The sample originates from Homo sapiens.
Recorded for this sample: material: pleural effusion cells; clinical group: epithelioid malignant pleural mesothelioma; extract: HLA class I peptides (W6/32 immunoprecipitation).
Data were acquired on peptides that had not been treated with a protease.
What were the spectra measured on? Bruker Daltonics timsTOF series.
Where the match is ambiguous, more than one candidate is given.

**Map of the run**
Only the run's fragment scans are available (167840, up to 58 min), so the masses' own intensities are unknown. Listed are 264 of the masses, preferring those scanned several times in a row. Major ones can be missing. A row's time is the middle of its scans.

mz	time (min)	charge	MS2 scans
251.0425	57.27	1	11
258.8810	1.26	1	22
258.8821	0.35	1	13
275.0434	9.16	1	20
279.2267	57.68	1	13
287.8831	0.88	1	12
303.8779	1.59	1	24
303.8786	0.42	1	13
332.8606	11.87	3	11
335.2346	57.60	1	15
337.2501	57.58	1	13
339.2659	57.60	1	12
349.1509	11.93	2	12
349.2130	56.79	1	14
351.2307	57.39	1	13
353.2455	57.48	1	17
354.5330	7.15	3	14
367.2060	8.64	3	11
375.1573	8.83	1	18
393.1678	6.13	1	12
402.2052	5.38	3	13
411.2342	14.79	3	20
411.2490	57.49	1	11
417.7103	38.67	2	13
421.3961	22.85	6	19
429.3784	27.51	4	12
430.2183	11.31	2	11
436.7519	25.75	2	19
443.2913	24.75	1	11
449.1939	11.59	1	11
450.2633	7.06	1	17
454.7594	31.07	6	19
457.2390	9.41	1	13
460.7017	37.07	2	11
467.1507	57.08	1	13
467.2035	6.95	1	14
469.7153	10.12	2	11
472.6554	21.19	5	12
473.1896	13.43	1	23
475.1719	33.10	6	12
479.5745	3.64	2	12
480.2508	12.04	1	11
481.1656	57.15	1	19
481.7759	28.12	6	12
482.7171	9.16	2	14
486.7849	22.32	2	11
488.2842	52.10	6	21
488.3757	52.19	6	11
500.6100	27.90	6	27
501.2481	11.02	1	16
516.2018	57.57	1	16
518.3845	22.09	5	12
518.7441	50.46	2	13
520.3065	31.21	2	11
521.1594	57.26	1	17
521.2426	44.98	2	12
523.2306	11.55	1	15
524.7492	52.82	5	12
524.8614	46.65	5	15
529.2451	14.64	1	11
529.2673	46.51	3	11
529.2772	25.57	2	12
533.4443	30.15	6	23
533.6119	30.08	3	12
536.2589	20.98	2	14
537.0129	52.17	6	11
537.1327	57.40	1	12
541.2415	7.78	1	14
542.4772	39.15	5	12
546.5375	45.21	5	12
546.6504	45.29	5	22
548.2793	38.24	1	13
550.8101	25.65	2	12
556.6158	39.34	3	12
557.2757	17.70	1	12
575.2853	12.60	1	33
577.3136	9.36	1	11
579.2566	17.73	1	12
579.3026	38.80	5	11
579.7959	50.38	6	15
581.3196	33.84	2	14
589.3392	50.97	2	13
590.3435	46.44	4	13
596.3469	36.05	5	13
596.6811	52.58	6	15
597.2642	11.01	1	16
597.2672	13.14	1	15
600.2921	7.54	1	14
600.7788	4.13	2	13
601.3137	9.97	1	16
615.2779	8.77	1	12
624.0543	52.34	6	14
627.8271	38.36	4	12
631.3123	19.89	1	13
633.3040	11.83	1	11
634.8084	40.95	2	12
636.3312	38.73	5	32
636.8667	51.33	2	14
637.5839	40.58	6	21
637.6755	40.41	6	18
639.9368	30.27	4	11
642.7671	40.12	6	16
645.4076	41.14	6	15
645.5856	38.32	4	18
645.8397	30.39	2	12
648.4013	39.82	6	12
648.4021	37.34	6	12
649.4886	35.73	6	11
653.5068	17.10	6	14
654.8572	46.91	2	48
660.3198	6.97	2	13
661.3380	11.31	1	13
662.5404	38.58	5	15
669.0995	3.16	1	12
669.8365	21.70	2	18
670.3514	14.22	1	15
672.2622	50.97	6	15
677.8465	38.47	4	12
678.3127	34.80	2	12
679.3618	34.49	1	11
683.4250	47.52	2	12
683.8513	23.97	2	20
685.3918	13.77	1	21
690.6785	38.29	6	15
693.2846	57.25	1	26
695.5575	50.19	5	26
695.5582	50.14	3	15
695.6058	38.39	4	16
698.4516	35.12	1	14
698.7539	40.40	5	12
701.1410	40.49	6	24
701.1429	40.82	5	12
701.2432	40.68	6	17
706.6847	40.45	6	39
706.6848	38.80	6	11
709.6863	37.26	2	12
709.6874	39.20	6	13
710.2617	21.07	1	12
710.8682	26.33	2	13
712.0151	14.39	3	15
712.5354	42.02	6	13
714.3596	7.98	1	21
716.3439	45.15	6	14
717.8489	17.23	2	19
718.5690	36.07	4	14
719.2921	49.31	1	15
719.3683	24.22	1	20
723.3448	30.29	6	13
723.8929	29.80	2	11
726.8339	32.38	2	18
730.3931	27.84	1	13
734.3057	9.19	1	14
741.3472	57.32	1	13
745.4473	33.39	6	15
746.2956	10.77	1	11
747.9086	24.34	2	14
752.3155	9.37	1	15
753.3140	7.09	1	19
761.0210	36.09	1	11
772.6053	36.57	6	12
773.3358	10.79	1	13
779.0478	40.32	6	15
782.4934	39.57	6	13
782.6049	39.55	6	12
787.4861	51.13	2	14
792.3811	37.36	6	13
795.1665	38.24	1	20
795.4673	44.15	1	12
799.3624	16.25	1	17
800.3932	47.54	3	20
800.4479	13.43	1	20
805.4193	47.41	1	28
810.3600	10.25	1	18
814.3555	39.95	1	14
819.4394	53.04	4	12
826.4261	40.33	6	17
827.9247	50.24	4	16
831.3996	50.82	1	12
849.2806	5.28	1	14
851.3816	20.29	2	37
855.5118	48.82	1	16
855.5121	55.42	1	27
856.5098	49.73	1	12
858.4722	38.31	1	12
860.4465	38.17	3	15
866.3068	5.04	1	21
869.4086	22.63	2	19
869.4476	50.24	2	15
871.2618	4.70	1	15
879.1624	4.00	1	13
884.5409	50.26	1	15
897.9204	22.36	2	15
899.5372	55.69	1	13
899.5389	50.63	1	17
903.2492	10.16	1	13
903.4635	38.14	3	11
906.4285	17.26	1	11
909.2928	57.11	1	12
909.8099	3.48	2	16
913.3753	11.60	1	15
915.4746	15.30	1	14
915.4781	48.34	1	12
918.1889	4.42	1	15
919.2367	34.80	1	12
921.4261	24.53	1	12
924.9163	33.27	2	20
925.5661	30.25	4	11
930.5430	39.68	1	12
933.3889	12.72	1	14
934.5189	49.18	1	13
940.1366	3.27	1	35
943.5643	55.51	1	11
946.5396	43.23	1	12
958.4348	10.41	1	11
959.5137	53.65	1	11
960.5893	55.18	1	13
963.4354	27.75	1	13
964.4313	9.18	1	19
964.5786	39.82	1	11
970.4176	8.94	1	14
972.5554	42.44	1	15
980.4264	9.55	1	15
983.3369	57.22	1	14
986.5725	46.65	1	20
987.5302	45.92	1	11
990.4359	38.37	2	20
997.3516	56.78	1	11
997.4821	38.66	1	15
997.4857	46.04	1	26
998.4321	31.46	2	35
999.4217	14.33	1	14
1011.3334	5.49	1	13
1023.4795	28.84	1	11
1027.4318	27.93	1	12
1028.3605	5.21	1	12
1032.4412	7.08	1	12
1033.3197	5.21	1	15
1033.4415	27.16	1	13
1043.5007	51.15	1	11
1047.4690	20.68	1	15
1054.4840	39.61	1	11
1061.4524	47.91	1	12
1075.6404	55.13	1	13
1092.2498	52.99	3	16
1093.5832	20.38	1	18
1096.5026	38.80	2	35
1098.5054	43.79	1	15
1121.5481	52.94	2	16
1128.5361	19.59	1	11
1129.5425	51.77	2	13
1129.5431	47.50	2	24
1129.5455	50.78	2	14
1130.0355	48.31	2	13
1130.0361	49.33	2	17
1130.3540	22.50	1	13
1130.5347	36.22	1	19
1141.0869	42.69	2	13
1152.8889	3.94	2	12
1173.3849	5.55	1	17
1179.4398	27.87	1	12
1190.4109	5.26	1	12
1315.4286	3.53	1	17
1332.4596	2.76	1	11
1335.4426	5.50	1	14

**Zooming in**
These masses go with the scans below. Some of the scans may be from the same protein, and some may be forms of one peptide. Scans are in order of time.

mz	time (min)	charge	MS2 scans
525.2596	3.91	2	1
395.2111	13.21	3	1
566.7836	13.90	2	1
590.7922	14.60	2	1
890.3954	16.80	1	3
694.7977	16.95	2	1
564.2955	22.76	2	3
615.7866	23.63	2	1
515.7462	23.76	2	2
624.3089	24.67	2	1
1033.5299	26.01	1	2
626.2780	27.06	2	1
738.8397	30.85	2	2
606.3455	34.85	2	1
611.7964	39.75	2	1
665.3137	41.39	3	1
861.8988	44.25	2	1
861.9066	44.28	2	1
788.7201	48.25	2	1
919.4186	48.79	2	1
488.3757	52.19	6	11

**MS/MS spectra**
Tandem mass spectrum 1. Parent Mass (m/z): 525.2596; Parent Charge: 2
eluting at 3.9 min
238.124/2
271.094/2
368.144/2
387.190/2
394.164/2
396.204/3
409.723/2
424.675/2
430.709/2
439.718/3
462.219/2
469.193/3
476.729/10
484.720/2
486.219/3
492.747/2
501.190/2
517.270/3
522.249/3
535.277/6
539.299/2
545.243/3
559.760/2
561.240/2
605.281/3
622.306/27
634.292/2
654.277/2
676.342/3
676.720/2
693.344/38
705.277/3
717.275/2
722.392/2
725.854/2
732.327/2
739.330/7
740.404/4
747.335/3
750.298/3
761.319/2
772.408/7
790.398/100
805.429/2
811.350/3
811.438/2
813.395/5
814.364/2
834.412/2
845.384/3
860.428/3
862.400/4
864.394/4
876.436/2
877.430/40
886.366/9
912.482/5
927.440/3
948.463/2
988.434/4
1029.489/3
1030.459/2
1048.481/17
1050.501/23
First choice: TASPASSTTAR, probability 98%
Protein: PDZ and LIM domain protein 1 (PDLIM1, O00151)
Fragment assignments:
238.124/2 ?
271.094/2 ?
368.144/2 ?
387.190/2 y8-NH3^2
394.164/2 ?
396.204/3 ?
409.723/2 ?
424.675/2 ?
430.709/2 y9-NH3^2
439.718/3 ?
462.219/2 ?
469.193/3 ?
476.729/10 ?
484.720/2 ?
486.219/3 ?
492.747/2 ?
501.190/2 ?
517.270/3 y5-H2O
522.249/3 ?
535.277/6 y5
539.299/2 ?
545.243/3 int PASSTT
559.760/2 ?
561.240/2 ?
605.281/3 y6-NH3
622.306/27 y6
634.292/2 ?
654.277/2 ?
676.342/3 ?
676.720/2 ?
693.344/38 y7
705.277/3 ?
717.275/2 ?
722.392/2 ?
725.854/2 ?
732.327/2 ?
739.330/7 ?
740.404/4 ?
747.335/3 ?
750.298/3 ?
761.319/2 ?
772.408/7 ?
790.398/100 y8
805.429/2 ?
811.350/3 ?
811.438/2 ?
813.395/5 ?
814.364/2 ?
834.412/2 ?
845.384/3 ?
860.428/3 ?
862.400/4 ?
864.394/4 ?
876.436/2 ?
877.430/40 y9
886.366/9 ?
912.482/5 ?
927.440/3 ?
948.463/2 y10
988.434/4 ?
1029.489/3 ?
1030.459/2 ?
1048.481/17 ?
1050.501/23 ?

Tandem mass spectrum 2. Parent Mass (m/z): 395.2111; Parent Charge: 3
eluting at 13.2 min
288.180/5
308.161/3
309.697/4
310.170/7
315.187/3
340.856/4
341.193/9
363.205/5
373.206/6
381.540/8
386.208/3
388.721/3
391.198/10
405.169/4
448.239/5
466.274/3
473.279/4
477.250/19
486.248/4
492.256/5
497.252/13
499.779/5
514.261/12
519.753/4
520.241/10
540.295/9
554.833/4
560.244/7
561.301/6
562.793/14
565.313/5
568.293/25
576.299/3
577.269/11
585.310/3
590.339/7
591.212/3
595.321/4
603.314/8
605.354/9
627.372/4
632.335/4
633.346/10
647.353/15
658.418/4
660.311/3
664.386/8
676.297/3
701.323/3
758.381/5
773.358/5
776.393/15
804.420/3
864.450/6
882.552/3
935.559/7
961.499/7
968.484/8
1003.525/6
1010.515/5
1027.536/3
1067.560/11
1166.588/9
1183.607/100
First choice: RSFEGIRRY, probability 99%
Protein: T-cell surface glycoprotein CD1a (CD1A, P06126)
Fragment assignments:
288.180/5 ?
308.161/3 ?
309.697/4 ?
310.170/7 ?
315.187/3 ?
340.856/4 ?
341.193/9 ?
363.205/5 a3
373.206/6 b3-H2O
381.540/8 ?
386.208/3 ?
388.721/3 y6-NH3^2
391.198/10 b3
405.169/4 ?
448.239/5 ?
466.274/3 ?
473.279/4 ?
477.250/19 y3-NH3
486.248/4 ?
492.256/5 a4
497.252/13 ?
499.779/5 ?
514.261/12 y8^2
519.753/4 ?
520.241/10 b4
540.295/9 ?
554.833/4 ?
560.244/7 b5-NH3
561.301/6 ?
562.793/14 ?
565.313/5 ?
568.293/25 ?
576.299/3 ?
577.269/11 b5
585.310/3 ?
590.339/7 y4-NH3
591.212/3 ?
595.321/4 ?
603.314/8 ?
605.354/9 ?
627.372/4 ?
632.335/4 ?
633.346/10 ?
647.353/15 y5-NH3
658.418/4 ?
660.311/3 ?
664.386/8 y5
676.297/3 ?
701.323/3 ?
758.381/5 ?
773.358/5 ?
776.393/15 y6-NH3
804.420/3 ?
864.450/6 ?
882.552/3 ?
935.559/7 ?
961.499/7 ?
968.484/8 ?
1003.525/6 ?
1010.515/5 y8-NH3
1027.536/3 y8
1067.560/11 ?
1166.588/9 ?
1183.607/100 precursor

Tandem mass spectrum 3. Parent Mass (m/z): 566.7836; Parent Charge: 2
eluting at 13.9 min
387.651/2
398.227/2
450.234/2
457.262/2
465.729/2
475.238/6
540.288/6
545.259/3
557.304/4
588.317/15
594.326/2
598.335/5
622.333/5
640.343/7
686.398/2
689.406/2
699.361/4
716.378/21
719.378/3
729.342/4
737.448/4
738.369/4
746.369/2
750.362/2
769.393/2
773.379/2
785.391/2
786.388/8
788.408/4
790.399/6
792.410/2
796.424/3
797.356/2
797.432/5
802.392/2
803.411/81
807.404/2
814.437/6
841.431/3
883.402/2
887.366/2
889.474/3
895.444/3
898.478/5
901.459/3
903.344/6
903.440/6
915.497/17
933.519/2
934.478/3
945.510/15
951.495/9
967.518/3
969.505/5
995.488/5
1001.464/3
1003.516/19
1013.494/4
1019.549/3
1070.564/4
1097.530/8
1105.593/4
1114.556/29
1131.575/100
First choice: ESISQLRHY, probability 99%
Protein: MICOS complex subunit MIC26 (APOO, Q9BUR5)
Fragment assignments:
387.651/2 ?
398.227/2 ?
450.234/2 y7-NH3^2
457.262/2 ?
465.729/2 ?
475.238/6 y3
540.288/6 ?
545.259/3 ?
557.304/4 ?
588.317/15 y4
594.326/2 ?
598.335/5 ?
622.333/5 ?
640.343/7 ?
686.398/2 ?
689.406/2 ?
699.361/4 ?
716.378/21 y5
719.378/3 ?
729.342/4 ?
737.448/4 ?
738.369/4 ?
746.369/2 ?
750.362/2 ?
769.393/2 ?
773.379/2 ?
785.391/2 ?
786.388/8 y6-NH3
788.408/4 ?
790.399/6 ?
792.410/2 ?
796.424/3 b7-H2O
797.356/2 ?
797.432/5 ?
802.392/2 ?
803.411/81 y6
807.404/2 ?
814.437/6 b7
841.431/3 ?
883.402/2 ?
887.366/2 ?
889.474/3 ?
895.444/3 ?
898.478/5 y7-H2O
901.459/3 ?
903.344/6 ?
903.440/6 ?
915.497/17 ?
933.519/2 ?
934.478/3 ?
945.510/15 ?
951.495/9 b8
967.518/3 ?
969.505/5 ?
995.488/5 ?
1001.464/3 ?
1003.516/19 ?
1013.494/4 ?
1019.549/3 ?
1070.564/4 ?
1097.530/8 ?
1105.593/4 ?
1114.556/29 ?
1131.575/100 ?

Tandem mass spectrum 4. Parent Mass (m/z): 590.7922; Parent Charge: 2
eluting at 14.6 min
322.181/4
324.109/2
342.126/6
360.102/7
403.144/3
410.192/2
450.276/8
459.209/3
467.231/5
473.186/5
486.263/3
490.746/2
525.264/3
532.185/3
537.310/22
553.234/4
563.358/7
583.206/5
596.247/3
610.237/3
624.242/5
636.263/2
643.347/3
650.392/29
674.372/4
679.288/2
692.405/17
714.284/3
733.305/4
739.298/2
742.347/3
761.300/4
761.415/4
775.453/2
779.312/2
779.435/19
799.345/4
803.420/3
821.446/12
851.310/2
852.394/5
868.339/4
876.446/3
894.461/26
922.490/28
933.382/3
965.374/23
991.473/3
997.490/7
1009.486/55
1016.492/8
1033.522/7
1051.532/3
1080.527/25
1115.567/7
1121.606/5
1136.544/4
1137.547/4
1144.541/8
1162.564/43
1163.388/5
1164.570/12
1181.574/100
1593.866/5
First choice: EETEELKRF, probability 99%
Protein: X-ray repair cross-complementing protein 6 (XRCC6, P12956)
Fragment assignments:
322.181/4 y2
324.109/2 ?
342.126/6 b3-H2O
360.102/7 ?
403.144/3 ?
410.192/2 ?
450.276/8 y3
459.209/3 ?
467.231/5 ?
473.186/5 ?
486.263/3 ?
490.746/2 ?
525.264/3 ?
532.185/3 ?
537.310/22 ?
553.234/4 ?
563.358/7 y4
583.206/5 ?
596.247/3 ?
610.237/3 ?
624.242/5 ?
636.263/2 ?
643.347/3 ?
650.392/29 ?
674.372/4 ?
679.288/2 ?
692.405/17 y5
714.284/3 ?
733.305/4 ?
739.298/2 ?
742.347/3 ?
761.300/4 ?
761.415/4 ?
775.453/2 ?
779.312/2 ?
779.435/19 ?
799.345/4 ?
803.420/3 y6-H2O
821.446/12 y6
851.310/2 ?
852.394/5 ?
868.339/4 ?
876.446/3 ?
894.461/26 ?
922.490/28 y7
933.382/3 ?
965.374/23 ?
991.473/3 ?
997.490/7 b8-H2O
1009.486/55 ?
1016.492/8 ?
1033.522/7 y8-H2O
1051.532/3 y8
1080.527/25 ?
1115.567/7 ?
1121.606/5 ?
1136.544/4 ?
1137.547/4 ?
1144.541/8 ?
1162.564/43 ?
1163.388/5 ?
1164.570/12 ?
1181.574/100 ?
1593.866/5 ?

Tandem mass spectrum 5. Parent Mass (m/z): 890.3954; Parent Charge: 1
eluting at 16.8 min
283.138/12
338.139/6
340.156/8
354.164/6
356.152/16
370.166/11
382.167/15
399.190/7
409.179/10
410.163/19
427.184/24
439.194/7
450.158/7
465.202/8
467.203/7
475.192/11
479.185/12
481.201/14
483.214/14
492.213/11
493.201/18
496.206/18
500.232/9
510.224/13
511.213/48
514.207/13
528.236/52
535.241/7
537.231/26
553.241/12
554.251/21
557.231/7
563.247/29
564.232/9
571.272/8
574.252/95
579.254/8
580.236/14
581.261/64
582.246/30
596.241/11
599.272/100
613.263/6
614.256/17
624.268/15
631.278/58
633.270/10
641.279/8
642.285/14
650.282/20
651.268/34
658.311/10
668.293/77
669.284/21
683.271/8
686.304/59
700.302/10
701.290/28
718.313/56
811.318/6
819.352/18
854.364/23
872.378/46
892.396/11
First choice: ATSGPNASW, probability 99%
Protein: KiSS-1 receptor (KISS1R, Q969F8)
Fragment assignments:
283.138/12 int PNA
338.139/6 ?
340.156/8 int GPNA
354.164/6 ?
356.152/16 int SGPN
370.166/11 int PNAS
382.167/15 ?
399.190/7 ?
409.179/10 ?
410.163/19 ?
427.184/24 ?
439.194/7 ?
450.158/7 ?
465.202/8 ?
467.203/7 ?
475.192/11 ?
479.185/12 ?
481.201/14 ?
483.214/14 ?
492.213/11 ?
493.201/18 ?
496.206/18 ?
500.232/9 ?
510.224/13 b6-H2O
511.213/48 b6-NH3
514.207/13 ?
528.236/52 b6
535.241/7 ?
537.231/26 ?
553.241/12 ?
554.251/21 ?
557.231/7 y5-NH3
563.247/29 ?
564.232/9 ?
571.272/8 a7
574.252/95 y5
579.254/8 ?
580.236/14 ?
581.261/64 b7-H2O
582.246/30 b7-NH3
596.241/11 ?
599.272/100 b7
613.263/6 y6-H2O
614.256/17 y6-NH3
624.268/15 ?
631.278/58 y6
633.270/10 ?
641.279/8 ?
642.285/14 ?
650.282/20 ?
651.268/34 ?
658.311/10 a8
668.293/77 b8-H2O
669.284/21 b8-NH3
683.271/8 ?
686.304/59 b8
700.302/10 y7-H2O
701.290/28 ?
718.313/56 y7
811.318/6 ?
819.352/18 y8
854.364/23 ?
872.378/46 precursor-H2O
892.396/11 ?

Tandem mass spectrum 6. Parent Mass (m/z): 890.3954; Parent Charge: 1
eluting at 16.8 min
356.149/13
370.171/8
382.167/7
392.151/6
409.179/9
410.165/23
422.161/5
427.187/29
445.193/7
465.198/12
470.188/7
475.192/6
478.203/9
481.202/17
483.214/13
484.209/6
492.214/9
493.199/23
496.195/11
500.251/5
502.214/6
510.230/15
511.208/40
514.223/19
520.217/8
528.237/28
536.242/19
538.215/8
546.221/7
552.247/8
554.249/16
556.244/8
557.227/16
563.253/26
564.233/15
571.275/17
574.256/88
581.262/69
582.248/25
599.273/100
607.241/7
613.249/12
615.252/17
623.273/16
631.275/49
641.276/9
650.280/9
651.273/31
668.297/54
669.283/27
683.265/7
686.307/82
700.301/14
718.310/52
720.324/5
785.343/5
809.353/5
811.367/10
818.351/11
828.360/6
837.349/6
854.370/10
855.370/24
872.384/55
The same precursor as scan 5 and at about the same time. Shared peaks include that scan's b6, b7, b8, y5, y6 and y7.
First choice: ATSGPNASW, probability 99%
Protein: KiSS-1 receptor (KISS1R, Q969F8)
Fragment assignments:
356.149/13 int SGPN
370.171/8 int PNAS
382.167/7 ?
392.151/6 ?
409.179/9 ?
410.165/23 ?
422.161/5 ?
427.187/29 ?
445.193/7 ?
465.198/12 ?
470.188/7 ?
475.192/6 ?
478.203/9 ?
481.202/17 ?
483.214/13 ?
484.209/6 ?
492.214/9 ?
493.199/23 ?
496.195/11 ?
500.251/5 ?
502.214/6 ?
510.230/15 b6-H2O
511.208/40 b6-NH3
514.223/19 ?
520.217/8 ?
528.237/28 b6
536.242/19 ?
538.215/8 ?
546.221/7 ?
552.247/8 ?
554.249/16 ?
556.244/8 y5-H2O
557.227/16 y5-NH3
563.253/26 ?
564.233/15 ?
571.275/17 a7
574.256/88 y5
581.262/69 b7-H2O
582.248/25 b7-NH3
599.273/100 b7
607.241/7 ?
613.249/12 ?
615.252/17 ?
623.273/16 ?
631.275/49 y6
641.276/9 ?
650.280/9 ?
651.273/31 ?
668.297/54 b8-H2O
669.283/27 b8-NH3
683.265/7 ?
686.307/82 b8
700.301/14 y7-H2O
718.310/52 y7
720.324/5 ?
785.343/5 ?
809.353/5 ?
811.367/10 ?
818.351/11 ?
828.360/6 ?
837.349/6 ?
854.370/10 ?
855.370/24 ?
872.384/55 precursor-H2O

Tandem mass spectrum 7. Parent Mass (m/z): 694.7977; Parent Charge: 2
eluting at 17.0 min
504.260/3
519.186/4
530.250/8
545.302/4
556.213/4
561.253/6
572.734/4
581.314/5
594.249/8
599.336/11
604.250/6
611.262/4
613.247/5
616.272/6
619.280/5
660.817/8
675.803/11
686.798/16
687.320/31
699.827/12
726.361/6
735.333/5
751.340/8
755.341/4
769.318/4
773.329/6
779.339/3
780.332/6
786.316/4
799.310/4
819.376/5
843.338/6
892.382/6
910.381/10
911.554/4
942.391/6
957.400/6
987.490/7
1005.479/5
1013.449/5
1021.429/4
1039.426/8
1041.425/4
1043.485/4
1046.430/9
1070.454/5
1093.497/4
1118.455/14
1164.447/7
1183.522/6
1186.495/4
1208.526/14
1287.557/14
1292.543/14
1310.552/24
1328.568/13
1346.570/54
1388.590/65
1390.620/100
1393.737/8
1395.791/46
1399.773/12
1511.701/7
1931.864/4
First choice: TTFEHYYQHY, probability 90%
Protein: Cullin-7 (CUL7, Q14999)
Fragment assignments:
504.260/3 ?
519.186/4 ?
530.250/8 ?
545.302/4 ?
556.213/4 ?
561.253/6 ?
572.734/4 ?
581.314/5 ?
594.249/8 ?
599.336/11 ?
604.250/6 b9^2
611.262/4 ?
613.247/5 ?
616.272/6 b5
619.280/5 ?
660.817/8 ?
675.803/11 ?
686.798/16 ?
687.320/31 ?
699.827/12 ?
726.361/6 ?
735.333/5 ?
751.340/8 a6
755.341/4 ?
769.318/4 ?
773.329/6 y5
779.339/3 b6
780.332/6 ?
786.316/4 ?
799.310/4 ?
819.376/5 ?
843.338/6 ?
892.382/6 ?
910.381/10 y6
911.554/4 ?
942.391/6 b7
957.400/6 ?
987.490/7 ?
1005.479/5 ?
1013.449/5 ?
1021.429/4 y7-H2O
1039.426/8 y7
1041.425/4 ?
1043.485/4 ?
1046.430/9 ?
1070.454/5 b8
1093.497/4 ?
1118.455/14 ?
1164.447/7 ?
1183.522/6 ?
1186.495/4 y8
1208.526/14 ?
1287.557/14 y9
1292.543/14 ?
1310.552/24 ?
1328.568/13 ?
1346.570/54 ?
1388.590/65 precursor
1390.620/100 ?
1393.737/8 ?
1395.791/46 ?
1399.773/12 ?
1511.701/7 ?
1931.864/4 ?

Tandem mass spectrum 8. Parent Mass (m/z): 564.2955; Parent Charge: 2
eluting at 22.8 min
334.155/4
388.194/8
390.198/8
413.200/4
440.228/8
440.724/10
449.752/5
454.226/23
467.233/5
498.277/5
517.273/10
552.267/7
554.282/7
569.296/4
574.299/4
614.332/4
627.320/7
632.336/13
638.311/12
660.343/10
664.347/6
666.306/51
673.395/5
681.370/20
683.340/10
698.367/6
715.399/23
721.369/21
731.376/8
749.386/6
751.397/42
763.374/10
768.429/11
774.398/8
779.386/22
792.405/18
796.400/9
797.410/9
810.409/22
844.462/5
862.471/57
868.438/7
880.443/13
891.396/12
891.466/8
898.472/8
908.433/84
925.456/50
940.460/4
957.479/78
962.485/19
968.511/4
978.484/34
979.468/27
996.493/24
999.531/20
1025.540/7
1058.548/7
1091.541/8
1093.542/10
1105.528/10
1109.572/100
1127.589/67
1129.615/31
First choice: QHFRNLEAL, probability 99%
Protein: X-ray repair cross-complementing protein 6 (XRCC6, P12956)
Fragment assignments:
334.155/4 ?
388.194/8 ?
390.198/8 b6-NH3^2
413.200/4 b3
440.228/8 ?
440.724/10 ?
449.752/5 ?
454.226/23 b7-H2O^2
467.233/5 ?
498.277/5 ?
517.273/10 ?
552.267/7 b4-NH3
554.282/7 ?
569.296/4 b4
574.299/4 ?
614.332/4 ?
627.320/7 ?
632.336/13 ?
638.311/12 ?
660.343/10 ?
664.347/6 ?
666.306/51 b5-NH3
673.395/5 ?
681.370/20 ?
683.340/10 b5
698.367/6 y6-NH3
715.399/23 y6
721.369/21 ?
731.376/8 ?
749.386/6 ?
751.397/42 ?
763.374/10 ?
768.429/11 a6
774.398/8 ?
779.386/22 b6-NH3
792.405/18 ?
796.400/9 b6
797.410/9 b6 M+1
810.409/22 ?
844.462/5 y7-H2O
862.471/57 y7
868.438/7 ?
880.443/13 ?
891.396/12 ?
891.466/8 ?
898.472/8 ?
908.433/84 b7-NH3
925.456/50 b7
940.460/4 ?
957.479/78 ?
962.485/19 ?
968.511/4 a8
978.484/34 b8-H2O
979.468/27 b8-NH3
996.493/24 b8
999.531/20 y8
1025.540/7 ?
1058.548/7 ?
1091.541/8 ?
1093.542/10 ?
1105.528/10 ?
1109.572/100 ?
1127.589/67 precursor
1129.615/31 ?
Probably mixed in: AVFEKGMKAF (2+), giving 632.34 = b6; 681.37 = y6; 763.37 = b7; 810.41 = y7; 891.47 = b8; 957.48 = y8

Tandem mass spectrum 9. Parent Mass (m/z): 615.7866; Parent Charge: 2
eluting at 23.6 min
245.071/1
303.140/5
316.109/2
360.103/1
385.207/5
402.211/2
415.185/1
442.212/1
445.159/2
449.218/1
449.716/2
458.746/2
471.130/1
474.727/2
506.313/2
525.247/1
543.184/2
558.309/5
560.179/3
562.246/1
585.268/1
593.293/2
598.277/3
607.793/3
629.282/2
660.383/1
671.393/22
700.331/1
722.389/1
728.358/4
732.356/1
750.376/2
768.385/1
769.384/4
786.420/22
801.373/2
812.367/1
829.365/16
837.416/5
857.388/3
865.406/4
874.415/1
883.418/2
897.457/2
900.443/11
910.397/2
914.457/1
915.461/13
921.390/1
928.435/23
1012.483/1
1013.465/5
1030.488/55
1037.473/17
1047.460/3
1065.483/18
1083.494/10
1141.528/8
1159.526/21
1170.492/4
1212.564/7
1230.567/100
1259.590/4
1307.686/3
First choice: AEDEDLRVHF, probability 99%
Protein: X-ray repair cross-complementing protein 6 (XRCC6, P12956)
Fragment assignments:
245.071/1 int ED
303.140/5 y2
316.109/2 b3
360.103/1 int DED
385.207/5 ?
402.211/2 y3
415.185/1 b7^2
442.212/1 ?
445.159/2 b4
449.218/1 ?
449.716/2 y7-NH3^2
458.746/2 ?
471.130/1 ?
474.727/2 ?
506.313/2 int LRVH
525.247/1 ?
543.184/2 ?
558.309/5 y4
560.179/3 b5
562.246/1 ?
585.268/1 ?
593.293/2 ?
598.277/3 ?
607.793/3 ?
629.282/2 ?
660.383/1 ?
671.393/22 y5
700.331/1 ?
722.389/1 ?
728.358/4 ?
732.356/1 ?
750.376/2 ?
768.385/1 ?
769.384/4 y6-NH3
786.420/22 y6
801.373/2 a7
812.367/1 ?
829.365/16 b7
837.416/5 ?
857.388/3 ?
865.406/4 ?
874.415/1 ?
883.418/2 ?
897.457/2 y7-H2O
900.443/11 a8
910.397/2 ?
914.457/1 ?
915.461/13 y7
921.390/1 ?
928.435/23 b8
1012.483/1 y8-H2O
1013.465/5 y8-NH3
1030.488/55 y8
1037.473/17 ?
1047.460/3 ?
1065.483/18 b9
1083.494/10 ?
1141.528/8 y9-H2O
1159.526/21 y9
1170.492/4 ?
1212.564/7 ?
1230.567/100 precursor
1259.590/4 ?
1307.686/3 ?

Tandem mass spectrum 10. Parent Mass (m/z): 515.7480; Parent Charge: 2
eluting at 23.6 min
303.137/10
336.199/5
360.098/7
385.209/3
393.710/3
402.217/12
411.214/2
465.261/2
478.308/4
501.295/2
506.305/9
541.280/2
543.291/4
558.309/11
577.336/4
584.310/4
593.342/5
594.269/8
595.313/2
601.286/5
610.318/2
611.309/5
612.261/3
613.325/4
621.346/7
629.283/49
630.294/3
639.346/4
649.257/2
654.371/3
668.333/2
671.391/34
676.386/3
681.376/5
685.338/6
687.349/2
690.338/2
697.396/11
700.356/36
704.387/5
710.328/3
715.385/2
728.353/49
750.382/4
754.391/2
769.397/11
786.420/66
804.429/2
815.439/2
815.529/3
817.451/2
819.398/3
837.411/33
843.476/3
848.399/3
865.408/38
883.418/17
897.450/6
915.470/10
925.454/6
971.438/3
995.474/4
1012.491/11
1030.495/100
Relative to scan 9, the neutral mass is about 200.08 Da lighter. The peaks in common include scan 9's y2, y3, y4, y5, y6 and y7. Moved by the same mass: that scan's b5 to 360.10 (b3 here), b7 to 629.28 (b5 here), b8 to 728.35 (b6 here), b9 to 865.41 (b7 here).
First choice: DEDLRVHF, probability 99%
Protein: X-ray repair cross-complementing protein 6 (XRCC6, P12956)
Fragment assignments:
303.137/10 y2
336.199/5 y5^2
360.098/7 b3
385.209/3 int DLR
393.710/3 y6^2
402.217/12 y3
411.214/2 ?
465.261/2 ?
478.308/4 ?
501.295/2 ?
506.305/9 ?
541.280/2 y4-NH3
543.291/4 ?
558.309/11 y4
577.336/4 ?
584.310/4 ?
593.342/5 ?
594.269/8 ?
595.313/2 ?
601.286/5 a5
610.318/2 ?
611.309/5 ?
612.261/3 b5-NH3
613.325/4 ?
621.346/7 ?
629.283/49 b5
630.294/3 b5 M+1
639.346/4 ?
649.257/2 ?
654.371/3 y5-NH3
668.333/2 ?
671.391/34 y5
676.386/3 ?
681.376/5 ?
685.338/6 ?
687.349/2 ?
690.338/2 ?
697.396/11 ?
700.356/36 a6
704.387/5 ?
710.328/3 b6-H2O
715.385/2 ?
728.353/49 b6
750.382/4 ?
754.391/2 ?
769.397/11 y6-NH3
786.420/66 y6
804.429/2 ?
815.439/2 ?
815.529/3 ?
817.451/2 ?
819.398/3 ?
837.411/33 a7
843.476/3 ?
848.399/3 b7-NH3
865.408/38 b7
883.418/17 ?
897.450/6 y7-H2O
915.470/10 y7
925.454/6 ?
971.438/3 ?
995.474/4 ?
1012.491/11 ?
1030.495/100 precursor

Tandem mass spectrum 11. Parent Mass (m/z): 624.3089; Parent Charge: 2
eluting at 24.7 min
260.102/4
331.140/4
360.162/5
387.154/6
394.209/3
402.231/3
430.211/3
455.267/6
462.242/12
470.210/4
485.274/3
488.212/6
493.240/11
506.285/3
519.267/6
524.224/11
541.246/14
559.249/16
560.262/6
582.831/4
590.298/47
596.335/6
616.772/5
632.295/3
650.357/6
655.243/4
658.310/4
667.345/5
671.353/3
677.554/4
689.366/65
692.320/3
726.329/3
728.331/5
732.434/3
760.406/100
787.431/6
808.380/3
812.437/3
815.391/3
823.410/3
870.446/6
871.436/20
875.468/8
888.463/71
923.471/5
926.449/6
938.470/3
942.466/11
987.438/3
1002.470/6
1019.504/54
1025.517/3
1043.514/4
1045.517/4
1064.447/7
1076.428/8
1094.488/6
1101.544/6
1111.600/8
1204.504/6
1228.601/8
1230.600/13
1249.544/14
First choice: EVMQAVQRTW, probability 99%
Protein: Tetratricopeptide repeat protein 13 (TTC13, Q8NBP0)
Fragment assignments:
260.102/4 int MQ
331.140/4 int MQA
360.162/5 b3
387.154/6 ?
394.209/3 ?
402.231/3 ?
430.211/3 int VMQA
455.267/6 int AVQR
462.242/12 y3
470.210/4 b4-H2O
485.274/3 int VQRT
488.212/6 b4
493.240/11 ?
506.285/3 ?
519.267/6 ?
524.224/11 ?
541.246/14 b5-H2O
559.249/16 b5
560.262/6 b5 M+1
582.831/4 ?
590.298/47 y4
596.335/6 ?
616.772/5 ?
632.295/3 ?
650.357/6 ?
655.243/4 ?
658.310/4 b6
667.345/5 ?
671.353/3 y5-H2O
677.554/4 ?
689.366/65 y5
692.320/3 ?
726.329/3 ?
728.331/5 ?
732.434/3 ?
760.406/100 y6
787.431/6 ?
808.380/3 ?
812.437/3 ?
815.391/3 ?
823.410/3 ?
870.446/6 y7-H2O
871.436/20 y7-NH3
875.468/8 ?
888.463/71 y7
923.471/5 ?
926.449/6 ?
938.470/3 ?
942.466/11 b8
987.438/3 ?
1002.470/6 y8-NH3
1019.504/54 y8
1025.517/3 b9-H2O
1043.514/4 b9
1045.517/4 ?
1064.447/7 ?
1076.428/8 ?
1094.488/6 ?
1101.544/6 y9-NH3
1111.600/8 ?
1204.504/6 ?
1228.601/8 ?
1230.600/13 ?
1249.544/14 ?

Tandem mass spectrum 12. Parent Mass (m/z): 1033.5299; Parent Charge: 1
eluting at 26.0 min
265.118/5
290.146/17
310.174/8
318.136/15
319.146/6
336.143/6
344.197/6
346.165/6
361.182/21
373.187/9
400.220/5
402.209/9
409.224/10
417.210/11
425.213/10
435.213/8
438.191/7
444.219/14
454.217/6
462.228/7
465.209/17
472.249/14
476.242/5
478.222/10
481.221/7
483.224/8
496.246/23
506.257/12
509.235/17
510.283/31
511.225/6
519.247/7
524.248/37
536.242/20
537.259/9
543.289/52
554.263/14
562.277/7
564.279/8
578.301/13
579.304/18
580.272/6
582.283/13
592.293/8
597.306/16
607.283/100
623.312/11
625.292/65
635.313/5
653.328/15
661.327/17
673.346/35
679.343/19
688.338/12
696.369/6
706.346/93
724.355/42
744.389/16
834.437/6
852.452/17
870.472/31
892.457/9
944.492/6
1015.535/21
First choice: AAFAYTVKY, probability 99%
Protein: Ubiquitin-conjugating enzyme E2 J2 (UBE2J2, Q8N2K1)
Fragment assignments:
265.118/5 int YT
290.146/17 b3
310.174/8 y2
318.136/15 ?
319.146/6 ?
336.143/6 ?
344.197/6 ?
346.165/6 ?
361.182/21 b4
373.187/9 ?
400.220/5 ?
402.209/9 ?
409.224/10 ?
417.210/11 ?
425.213/10 ?
435.213/8 int AYTV
438.191/7 ?
444.219/14 ?
454.217/6 ?
462.228/7 ?
465.209/17 ?
472.249/14 ?
476.242/5 ?
478.222/10 ?
481.221/7 ?
483.224/8 int FAYT
496.246/23 a5
506.257/12 ?
509.235/17 ?
510.283/31 y4
511.225/6 ?
519.247/7 ?
524.248/37 b5
536.242/20 ?
537.259/9 ?
543.289/52 ?
554.263/14 ?
562.277/7 ?
564.279/8 ?
578.301/13 ?
579.304/18 ?
580.272/6 ?
582.283/13 ?
592.293/8 ?
597.306/16 ?
607.283/100 b6-H2O
623.312/11 ?
625.292/65 b6
635.313/5 ?
653.328/15 ?
661.327/17 ?
673.346/35 y5
679.343/19 ?
688.338/12 ?
696.369/6 a7
706.346/93 b7-H2O
724.355/42 b7
744.389/16 y6
834.437/6 b8-H2O
852.452/17 b8
870.472/31 ?
892.457/9 ?
944.492/6 y8-H2O
1015.535/21 ?

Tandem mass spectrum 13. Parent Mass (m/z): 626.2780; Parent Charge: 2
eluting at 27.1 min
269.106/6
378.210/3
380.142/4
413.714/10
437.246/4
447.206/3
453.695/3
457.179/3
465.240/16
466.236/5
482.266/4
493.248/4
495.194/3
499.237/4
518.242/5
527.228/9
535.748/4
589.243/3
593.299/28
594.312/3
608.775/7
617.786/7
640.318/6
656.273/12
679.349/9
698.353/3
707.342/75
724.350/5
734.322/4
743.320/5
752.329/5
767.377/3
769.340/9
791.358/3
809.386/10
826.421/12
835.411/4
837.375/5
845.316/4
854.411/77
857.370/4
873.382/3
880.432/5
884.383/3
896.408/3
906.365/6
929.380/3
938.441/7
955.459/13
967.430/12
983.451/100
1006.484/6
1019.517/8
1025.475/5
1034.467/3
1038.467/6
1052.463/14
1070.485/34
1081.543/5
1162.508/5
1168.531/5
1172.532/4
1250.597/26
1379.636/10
First choice: DVLHQNFESY, probability 99%
Protein: Tetratricopeptide repeat protein 13 (TTC13, Q8NBP0)
Fragment assignments:
269.106/6 ?
378.210/3 ?
380.142/4 y3-H2O
413.714/10 ?
437.246/4 a4
447.206/3 ?
453.695/3 ?
457.179/3 ?
465.240/16 b4
466.236/5 b4 M+1
482.266/4 ?
493.248/4 int LHQN
495.194/3 ?
499.237/4 ?
518.242/5 ?
527.228/9 int HQNF
535.748/4 b9^2
589.243/3 ?
593.299/28 b5
594.312/3 b5 M+1
608.775/7 ?
617.786/7 ?
640.318/6 ?
656.273/12 ?
679.349/9 a6
698.353/3 ?
707.342/75 b6
724.350/5 ?
734.322/4 ?
743.320/5 ?
752.329/5 ?
767.377/3 ?
769.340/9 ?
791.358/3 ?
809.386/10 ?
826.421/12 a7
835.411/4 ?
837.375/5 b7-NH3
845.316/4 ?
854.411/77 b7
857.370/4 ?
873.382/3 ?
880.432/5 ?
884.383/3 ?
896.408/3 ?
906.365/6 y7-H2O
929.380/3 ?
938.441/7 ?
955.459/13 a8
967.430/12 ?
983.451/100 b8
1006.484/6 ?
1019.517/8 ?
1025.475/5 ?
1034.467/3 ?
1038.467/6 ?
1052.463/14 b9-H2O
1070.485/34 b9
1081.543/5 ?
1162.508/5 ?
1168.531/5 ?
1172.532/4 ?
1250.597/26 ?
1379.636/10 ?

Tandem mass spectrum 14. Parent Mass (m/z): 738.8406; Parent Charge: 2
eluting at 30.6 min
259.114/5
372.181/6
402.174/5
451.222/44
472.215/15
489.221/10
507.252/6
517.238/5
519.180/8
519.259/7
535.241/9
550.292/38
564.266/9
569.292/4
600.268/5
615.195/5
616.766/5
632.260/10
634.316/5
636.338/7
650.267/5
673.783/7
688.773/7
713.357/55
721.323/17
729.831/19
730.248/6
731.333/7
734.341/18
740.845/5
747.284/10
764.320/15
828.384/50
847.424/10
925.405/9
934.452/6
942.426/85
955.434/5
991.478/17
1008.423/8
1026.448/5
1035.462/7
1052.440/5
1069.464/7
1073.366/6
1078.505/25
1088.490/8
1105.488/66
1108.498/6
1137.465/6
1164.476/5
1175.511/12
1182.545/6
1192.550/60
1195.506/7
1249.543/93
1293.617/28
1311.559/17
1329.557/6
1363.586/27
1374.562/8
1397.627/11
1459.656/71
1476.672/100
First choice: LNGSYNDYVREF, probability 99%
Protein: YTH domain-containing protein 1 (YTHDC1, Q96MU7)
Fragment assignments:
259.114/5 ?
372.181/6 b4
402.174/5 ?
451.222/44 y3
472.215/15 ?
489.221/10 ?
507.252/6 a5
517.238/5 b5-H2O
519.180/8 ?
519.259/7 ?
535.241/9 b5
550.292/38 y4
564.266/9 ?
569.292/4 ?
600.268/5 ?
615.195/5 ?
616.766/5 y10-NH3^2
632.260/10 b6-NH3
634.316/5 ?
636.338/7 ?
650.267/5 ?
673.783/7 y11-NH3^2
688.773/7 ?
713.357/55 y5
721.323/17 ?
729.831/19 precursor-H2O^2
730.248/6 ?
731.333/7 ?
734.341/18 ?
740.845/5 ?
747.284/10 b7-NH3
764.320/15 b7
828.384/50 y6
847.424/10 ?
925.405/9 y7-NH3
934.452/6 ?
942.426/85 y7
955.434/5 ?
991.478/17 ?
1008.423/8 b9-H2O
1026.448/5 b9
1035.462/7 ?
1052.440/5 ?
1069.464/7 ?
1073.366/6 ?
1078.505/25 ?
1088.490/8 ?
1105.488/66 y8
1108.498/6 ?
1137.465/6 ?
1164.476/5 ?
1175.511/12 y9-NH3
1182.545/6 b10
1192.550/60 ?
1195.506/7 ?
1249.543/93 y10
1293.617/28 ?
1311.559/17 ?
1329.557/6 ?
1363.586/27 y11
1374.562/8 ?
1397.627/11 ?
1459.656/71 ?
1476.672/100 precursor

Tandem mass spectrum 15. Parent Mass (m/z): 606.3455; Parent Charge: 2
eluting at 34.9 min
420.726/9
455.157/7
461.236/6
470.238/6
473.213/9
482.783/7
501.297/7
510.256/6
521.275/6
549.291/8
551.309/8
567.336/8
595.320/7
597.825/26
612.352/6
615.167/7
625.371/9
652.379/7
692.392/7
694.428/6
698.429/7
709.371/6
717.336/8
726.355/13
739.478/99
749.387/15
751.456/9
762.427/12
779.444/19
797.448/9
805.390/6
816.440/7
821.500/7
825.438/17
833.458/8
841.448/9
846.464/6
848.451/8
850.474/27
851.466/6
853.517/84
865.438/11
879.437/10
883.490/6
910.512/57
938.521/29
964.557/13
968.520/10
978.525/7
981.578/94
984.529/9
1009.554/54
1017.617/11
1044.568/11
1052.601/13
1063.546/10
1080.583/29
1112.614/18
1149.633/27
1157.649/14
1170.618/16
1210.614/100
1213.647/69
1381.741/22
First choice: VMQNPRVLAAL, probability 99%
Protein: Nucleosome assembly protein 1-like 4 (NAP1L4, Q99733)
Fragment assignments:
420.726/9 ?
455.157/7 ?
461.236/6 ?
470.238/6 ?
473.213/9 b4
482.783/7 y9-NH3^2
501.297/7 ?
510.256/6 ?
521.275/6 ?
549.291/8 ?
551.309/8 ?
567.336/8 ?
595.320/7 ?
597.825/26 precursor-NH3^2
612.352/6 ?
615.167/7 ?
625.371/9 ?
652.379/7 ?
692.392/7 ?
694.428/6 ?
698.429/7 ?
709.371/6 ?
717.336/8 ?
726.355/13 b6
739.478/99 y7
749.387/15 ?
751.456/9 ?
762.427/12 ?
779.444/19 ?
797.448/9 a7
805.390/6 ?
816.440/7 ?
821.500/7 ?
825.438/17 b7
833.458/8 ?
841.448/9 ?
846.464/6 ?
848.451/8 ?
850.474/27 ?
851.466/6 ?
853.517/84 y8
865.438/11 ?
879.437/10 ?
883.490/6 ?
910.512/57 a8
938.521/29 b8
964.557/13 y9-NH3
968.520/10 ?
978.525/7 ?
981.578/94 y9
984.529/9 ?
1009.554/54 b9
1017.617/11 ?
1044.568/11 ?
1052.601/13 a10
1063.546/10 ?
1080.583/29 b10
1112.614/18 y10
1149.633/27 ?
1157.649/14 ?
1170.618/16 ?
1210.614/100 ?
1213.647/69 ?
1381.741/22 ?

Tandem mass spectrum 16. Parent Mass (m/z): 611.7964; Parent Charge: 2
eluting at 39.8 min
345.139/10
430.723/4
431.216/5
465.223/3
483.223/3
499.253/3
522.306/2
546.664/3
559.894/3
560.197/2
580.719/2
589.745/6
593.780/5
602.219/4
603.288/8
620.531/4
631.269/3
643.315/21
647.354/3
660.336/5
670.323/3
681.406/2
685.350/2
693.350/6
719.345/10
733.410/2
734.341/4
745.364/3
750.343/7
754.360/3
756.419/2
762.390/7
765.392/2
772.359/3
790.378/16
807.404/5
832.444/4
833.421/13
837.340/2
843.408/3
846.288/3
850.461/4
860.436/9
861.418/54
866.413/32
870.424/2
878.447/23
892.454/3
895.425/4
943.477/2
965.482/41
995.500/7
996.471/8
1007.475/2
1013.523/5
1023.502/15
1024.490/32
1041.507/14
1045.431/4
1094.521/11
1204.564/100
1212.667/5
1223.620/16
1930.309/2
First choice: QEVFRFAYY, probability 99%
Protein: Gamma-secretase subunit APH-1A (APH1A, Q96BI3)
Fragment assignments:
345.139/10 y2
430.723/4 b7-H2O^2
431.216/5 b7-NH3^2
465.223/3 ?
483.223/3 ?
499.253/3 ?
522.306/2 ?
546.664/3 ?
559.894/3 ?
560.197/2 ?
580.719/2 ?
589.745/6 ?
593.780/5 ?
602.219/4 ?
603.288/8 precursor-NH3^2
620.531/4 ?
631.269/3 ?
643.315/21 b5-NH3
647.354/3 ?
660.336/5 b5
670.323/3 ?
681.406/2 ?
685.350/2 ?
693.350/6 ?
719.345/10 y5
733.410/2 ?
734.341/4 ?
745.364/3 ?
750.343/7 ?
754.360/3 ?
756.419/2 ?
762.390/7 ?
765.392/2 ?
772.359/3 ?
790.378/16 b6-NH3
807.404/5 b6
832.444/4 ?
833.421/13 ?
837.340/2 ?
843.408/3 ?
846.288/3 ?
850.461/4 a7
860.436/9 b7-H2O
861.418/54 b7-NH3
866.413/32 y6
870.424/2 ?
878.447/23 b7
892.454/3 ?
895.425/4 ?
943.477/2 ?
965.482/41 y7
995.500/7 ?
996.471/8 ?
1007.475/2 ?
1013.523/5 a8
1023.502/15 b8-H2O
1024.490/32 b8-NH3
1041.507/14 b8
1045.431/4 ?
1094.521/11 y8
1204.564/100 ?
1212.667/5 ?
1223.620/16 ?
1930.309/2 ?

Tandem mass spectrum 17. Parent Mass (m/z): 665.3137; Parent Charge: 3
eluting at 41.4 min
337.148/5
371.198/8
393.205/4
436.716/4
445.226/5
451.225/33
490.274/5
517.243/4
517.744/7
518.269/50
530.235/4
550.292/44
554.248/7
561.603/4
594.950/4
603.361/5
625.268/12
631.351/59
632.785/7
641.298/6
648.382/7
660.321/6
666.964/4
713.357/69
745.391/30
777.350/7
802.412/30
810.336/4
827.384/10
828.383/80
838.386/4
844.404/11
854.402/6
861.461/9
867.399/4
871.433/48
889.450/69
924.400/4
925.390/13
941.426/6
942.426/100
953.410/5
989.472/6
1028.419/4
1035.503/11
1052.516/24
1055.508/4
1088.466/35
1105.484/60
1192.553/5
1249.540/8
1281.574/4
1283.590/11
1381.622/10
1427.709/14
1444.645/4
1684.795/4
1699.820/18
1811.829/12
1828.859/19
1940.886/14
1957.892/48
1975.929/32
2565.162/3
Compared with scan 14, this peptide measures about 517.25 Da heavier. Shared peaks include scan 14's y3, y4, y5, y6, y7, y8 and y10. Shifted by that mass: that scan's b4 to 889.45 (b8 here), b5 to 1052.52 (b9 here), b7 to 1281.57 (b11 here), b10 to 1699.82 (b14 here).
First choice: RDVFLNGSYNDYVREF, probability 99%
Protein: YTH domain-containing protein 1 (YTHDC1, Q96MU7)
Fragment assignments:
337.148/5 ?
371.198/8 b3
393.205/4 b7-NH3^2
436.716/4 b8-NH3^2
445.226/5 b8^2
451.225/33 y3
490.274/5 a4
517.243/4 ?
517.744/7 b9-H2O^2
518.269/50 b4
530.235/4 ?
550.292/44 y4
554.248/7 ?
561.603/4 ?
594.950/4 ?
603.361/5 a5
625.268/12 y10^2
631.351/59 b5
632.785/7 b11-NH3^2
641.298/6 b11^2
648.382/7 ?
660.321/6 ?
666.964/4 ?
713.357/69 y5
745.391/30 b6
777.350/7 ?
802.412/30 b7
810.336/4 ?
827.384/10 ?
828.383/80 y6
838.386/4 ?
844.404/11 ?
854.402/6 ?
861.461/9 a8
867.399/4 ?
871.433/48 b8-H2O
889.450/69 b8
924.400/4 y7-H2O
925.390/13 y7-NH3
941.426/6 ?
942.426/100 y7
953.410/5 ?
989.472/6 ?
1028.419/4 ?
1035.503/11 b9-NH3
1052.516/24 b9
1055.508/4 ?
1088.466/35 y8-NH3
1105.484/60 y8
1192.553/5 ?
1249.540/8 y10
1281.574/4 b11
1283.590/11 ?
1381.622/10 ?
1427.709/14 ?
1444.645/4 b12
1684.795/4 ?
1699.820/18 b14
1811.829/12 b15-NH3
1828.859/19 b15
1940.886/14 ?
1957.892/48 ?
1975.929/32 ?
2565.162/3 ?

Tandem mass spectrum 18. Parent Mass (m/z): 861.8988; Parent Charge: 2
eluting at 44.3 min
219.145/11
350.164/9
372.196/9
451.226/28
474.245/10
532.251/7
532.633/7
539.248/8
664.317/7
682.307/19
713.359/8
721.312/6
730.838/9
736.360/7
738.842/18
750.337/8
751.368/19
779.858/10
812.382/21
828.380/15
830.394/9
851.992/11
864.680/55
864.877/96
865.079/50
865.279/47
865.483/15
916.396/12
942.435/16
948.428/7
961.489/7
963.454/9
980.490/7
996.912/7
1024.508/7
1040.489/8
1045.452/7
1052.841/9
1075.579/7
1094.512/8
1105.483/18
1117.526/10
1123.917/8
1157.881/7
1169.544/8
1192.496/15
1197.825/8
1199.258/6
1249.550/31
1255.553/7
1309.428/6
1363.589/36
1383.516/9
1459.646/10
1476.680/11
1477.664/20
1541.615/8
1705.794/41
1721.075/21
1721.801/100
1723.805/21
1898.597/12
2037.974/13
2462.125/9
Against scan 14, this peptide measures about 246.12 Da heavier. The peaks in common include scan 14's y3, y5, y6, y7, y8, y10 and y11.
First choice: VFLNGSYNDYVREF, probability 99%
Protein: YTH domain-containing protein 1 (YTHDC1, Q96MU7)
Fragment assignments:
219.145/11 a2
350.164/9 ?
372.196/9 ?
451.226/28 y3
474.245/10 ?
532.251/7 ?
532.633/7 ?
539.248/8 ?
664.317/7 ?
682.307/19 y11^2
713.359/8 y5
721.312/6 ?
730.838/9 ?
736.360/7 ?
738.842/18 y12^2
750.337/8 ?
751.368/19 ?
779.858/10 ?
812.382/21 y13^2
828.380/15 y6
830.394/9 ?
851.992/11 ?
864.680/55 ?
864.877/96 ?
865.079/50 ?
865.279/47 ?
865.483/15 ?
916.396/12 ?
942.435/16 y7
948.428/7 ?
961.489/7 ?
963.454/9 ?
980.490/7 ?
996.912/7 ?
1024.508/7 ?
1040.489/8 ?
1045.452/7 ?
1052.841/9 ?
1075.579/7 ?
1094.512/8 ?
1105.483/18 y8
1117.526/10 ?
1123.917/8 ?
1157.881/7 ?
1169.544/8 ?
1192.496/15 y9
1197.825/8 ?
1199.258/6 ?
1249.550/31 y10
1255.553/7 b11-NH3
1309.428/6 ?
1363.589/36 y11
1383.516/9 ?
1459.646/10 y12-NH3
1476.680/11 y12
1477.664/20 ?
1541.615/8 ?
1705.794/41 ?
1721.075/21 ?
1721.801/100 ?
1723.805/21 ?
1898.597/12 ?
2037.974/13 ?
2462.125/9 ?

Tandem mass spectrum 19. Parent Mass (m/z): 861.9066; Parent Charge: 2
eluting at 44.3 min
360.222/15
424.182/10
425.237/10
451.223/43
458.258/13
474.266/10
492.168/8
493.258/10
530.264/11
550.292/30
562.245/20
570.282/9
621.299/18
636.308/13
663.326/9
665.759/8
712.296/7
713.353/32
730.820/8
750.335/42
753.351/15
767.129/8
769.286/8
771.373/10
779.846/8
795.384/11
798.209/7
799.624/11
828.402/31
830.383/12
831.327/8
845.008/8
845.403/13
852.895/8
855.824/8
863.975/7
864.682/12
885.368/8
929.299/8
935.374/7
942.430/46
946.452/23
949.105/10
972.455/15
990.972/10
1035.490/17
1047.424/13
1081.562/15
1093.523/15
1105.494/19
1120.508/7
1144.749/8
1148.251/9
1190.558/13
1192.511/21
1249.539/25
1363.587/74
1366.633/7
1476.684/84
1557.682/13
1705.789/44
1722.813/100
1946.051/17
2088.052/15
Same precursor as scan 18 and at about the same time. The peaks in common include scan 18's y3, y5, y7, y8, y9, y10, y11 and y12.
First choice: VFLNGSYNDYVREF, probability 99%
Protein: YTH domain-containing protein 1 (YTHDC1, Q96MU7)
Fragment assignments:
360.222/15 b3
424.182/10 ?
425.237/10 ?
451.223/43 y3
458.258/13 ?
474.266/10 b4
492.168/8 ?
493.258/10 ?
530.264/11 ?
550.292/30 y4
562.245/20 ?
570.282/9 ?
621.299/18 ?
636.308/13 ?
663.326/9 ?
665.759/8 ?
712.296/7 ?
713.353/32 y5
730.820/8 ?
750.335/42 ?
753.351/15 ?
767.129/8 ?
769.286/8 ?
771.373/10 ?
779.846/8 ?
795.384/11 ?
798.209/7 ?
799.624/11 ?
828.402/31 y6
830.383/12 ?
831.327/8 ?
845.008/8 ?
845.403/13 ?
852.895/8 precursor-H2O^2
855.824/8 ?
863.975/7 ?
864.682/12 ?
885.368/8 ?
929.299/8 ?
935.374/7 ?
942.430/46 y7
946.452/23 ?
949.105/10 ?
972.455/15 ?
990.972/10 ?
1035.490/17 ?
1047.424/13 ?
1081.562/15 ?
1093.523/15 ?
1105.494/19 y8
1120.508/7 ?
1144.749/8 ?
1148.251/9 ?
1190.558/13 ?
1192.511/21 y9
1249.539/25 y10
1363.587/74 y11
1366.633/7 ?
1476.684/84 y12
1557.682/13 b13
1705.789/44 ?
1722.813/100 precursor
1946.051/17 ?
2088.052/15 ?

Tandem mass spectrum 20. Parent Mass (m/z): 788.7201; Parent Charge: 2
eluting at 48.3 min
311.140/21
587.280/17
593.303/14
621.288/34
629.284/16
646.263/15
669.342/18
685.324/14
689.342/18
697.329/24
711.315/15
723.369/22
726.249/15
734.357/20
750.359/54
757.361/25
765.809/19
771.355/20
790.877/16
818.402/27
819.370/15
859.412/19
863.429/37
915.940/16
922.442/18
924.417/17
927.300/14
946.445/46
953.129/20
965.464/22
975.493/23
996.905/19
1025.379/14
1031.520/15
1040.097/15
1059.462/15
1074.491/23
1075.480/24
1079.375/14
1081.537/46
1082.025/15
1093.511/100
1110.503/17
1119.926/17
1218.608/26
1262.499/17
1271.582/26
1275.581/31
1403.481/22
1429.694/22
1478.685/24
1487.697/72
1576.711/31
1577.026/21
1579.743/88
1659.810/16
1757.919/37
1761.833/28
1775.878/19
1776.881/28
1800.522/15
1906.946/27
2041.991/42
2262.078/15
First choice: no peptide assigned

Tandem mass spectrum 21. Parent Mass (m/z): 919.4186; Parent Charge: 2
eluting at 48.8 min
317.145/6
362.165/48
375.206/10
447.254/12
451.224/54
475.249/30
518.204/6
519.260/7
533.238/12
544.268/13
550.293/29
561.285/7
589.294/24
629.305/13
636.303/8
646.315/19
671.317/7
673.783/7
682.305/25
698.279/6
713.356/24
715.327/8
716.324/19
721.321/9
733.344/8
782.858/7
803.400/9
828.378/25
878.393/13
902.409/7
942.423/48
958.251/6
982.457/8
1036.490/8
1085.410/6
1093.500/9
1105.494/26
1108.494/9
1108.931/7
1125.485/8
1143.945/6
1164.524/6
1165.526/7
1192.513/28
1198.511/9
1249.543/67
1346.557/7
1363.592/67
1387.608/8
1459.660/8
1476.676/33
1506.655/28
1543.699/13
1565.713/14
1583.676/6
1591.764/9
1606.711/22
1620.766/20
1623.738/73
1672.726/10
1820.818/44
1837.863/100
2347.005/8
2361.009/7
Against scan 19, the neutral mass is about 115.02 Da heavier. Recurring here: scan 19's y4, y5, y7, y8, y9, y10, y11 and y12. Shifted by that mass: that scan's b3 to 475.25 (b4 here), b4 to 589.29 (b5 here), b13 to 1672.73 (b14 here).
First choice: DVFLNGSYNDYVREF, probability 99%
Protein: YTH domain-containing protein 1 (YTHDC1, Q96MU7)
Fragment assignments:
317.145/6 ?
362.165/48 b3
375.206/10 int FLN
447.254/12 a4
451.224/54 y3
475.249/30 b4
518.204/6 ?
519.260/7 ?
533.238/12 ?
544.268/13 ?
550.293/29 y4
561.285/7 ?
589.294/24 b5
629.305/13 b6-NH3
636.303/8 ?
646.315/19 b6
671.317/7 ?
673.783/7 y11-NH3^2
682.305/25 y11^2
698.279/6 ?
713.356/24 y5
715.327/8 b7-H2O
716.324/19 b7-NH3
721.321/9 ?
733.344/8 b7
782.858/7 ?
803.400/9 ?
828.378/25 y6
878.393/13 b8-H2O
902.409/7 ?
942.423/48 y7
958.251/6 ?
982.457/8 ?
1036.490/8 ?
1085.410/6 ?
1093.500/9 ?
1105.494/26 y8
1108.494/9 ?
1108.931/7 ?
1125.485/8 b10
1143.945/6 ?
1164.524/6 ?
1165.526/7 ?
1192.513/28 y9
1198.511/9 ?
1249.543/67 y10
1346.557/7 y11-NH3
1363.592/67 y11
1387.608/8 b12
1459.660/8 y12-NH3
1476.676/33 y12
1506.655/28 ?
1543.699/13 b13
1565.713/14 ?
1583.676/6 ?
1591.764/9 ?
1606.711/22 y13-NH3
1620.766/20 ?
1623.738/73 y13
1672.726/10 b14
1820.818/44 ?
1837.863/100 ?
2347.005/8 ?
2361.009/7 ?

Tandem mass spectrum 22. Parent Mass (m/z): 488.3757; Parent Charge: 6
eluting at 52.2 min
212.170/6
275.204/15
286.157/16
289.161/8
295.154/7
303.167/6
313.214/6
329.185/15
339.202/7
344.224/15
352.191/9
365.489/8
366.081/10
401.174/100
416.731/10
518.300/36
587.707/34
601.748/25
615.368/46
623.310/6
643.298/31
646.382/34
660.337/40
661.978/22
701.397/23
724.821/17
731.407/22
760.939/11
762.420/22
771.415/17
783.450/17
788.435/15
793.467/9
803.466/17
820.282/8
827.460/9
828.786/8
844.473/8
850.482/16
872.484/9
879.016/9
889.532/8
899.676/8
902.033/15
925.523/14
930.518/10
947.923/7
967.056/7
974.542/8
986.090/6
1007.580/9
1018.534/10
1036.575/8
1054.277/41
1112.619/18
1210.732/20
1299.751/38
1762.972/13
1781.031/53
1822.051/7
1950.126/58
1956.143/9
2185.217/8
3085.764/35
First choice: unknown

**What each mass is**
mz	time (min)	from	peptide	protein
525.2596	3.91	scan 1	TASPASSTTAR	PDLIM1
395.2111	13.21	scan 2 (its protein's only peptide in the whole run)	RSFEGIRRY	CD1A (rests on one peptide)
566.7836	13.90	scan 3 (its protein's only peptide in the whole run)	ESISQLRHY	APOO (rests on one peptide)
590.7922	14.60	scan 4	EETEELKRF	XRCC6
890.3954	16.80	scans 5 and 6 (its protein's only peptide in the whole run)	ATSGPNASW	KISS1R (rests on one peptide)
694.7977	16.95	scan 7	TTFEHYYQHY	CUL7
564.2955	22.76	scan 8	QHFRNLEAL	XRCC6
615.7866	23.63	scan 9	AEDEDLRVHF	XRCC6
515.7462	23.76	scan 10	DEDLRVHF	XRCC6
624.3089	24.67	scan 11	EVMQAVQRTW	TTC13
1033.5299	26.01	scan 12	AAFAYTVKY	UBE2J2
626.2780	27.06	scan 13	DVLHQNFESY	TTC13
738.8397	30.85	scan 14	LNGSYNDYVREF	YTHDC1
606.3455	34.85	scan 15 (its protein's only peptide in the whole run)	VMQNPRVLAAL	NAP1L4 (rests on one peptide)
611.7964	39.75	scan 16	QEVFRFAYY	APH1A
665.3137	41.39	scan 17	RDVFLNGSYNDYVREF	YTHDC1
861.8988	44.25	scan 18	VFLNGSYNDYVREF	YTHDC1
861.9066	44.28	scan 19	VFLNGSYNDYVREF	YTHDC1
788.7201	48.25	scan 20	unlabelled	-
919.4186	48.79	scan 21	DVFLNGSYNDYVREF	YTHDC1
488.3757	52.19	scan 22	unlabelled	-

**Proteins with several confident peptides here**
- Scans 4, 8, 9 and 10: 4 peptides of X-ray repair cross-complementing protein 6 (XRCC6, P12956). These scans cover residues 224-233, 332-340 and 485-493 of its 609 residues.
- Scans 11 and 13: 2 peptides of Tetratricopeptide repeat protein 13 (TTC13, Q8NBP0). These scans cover residues 487-496 and 537-546 of its 860 residues.
- Scans 14, 17, 18, 19 and 21: 4 peptides of YTH domain-containing protein 1 (YTHDC1, Q96MU7). These scans cover residues 581-596 of its 727 residues.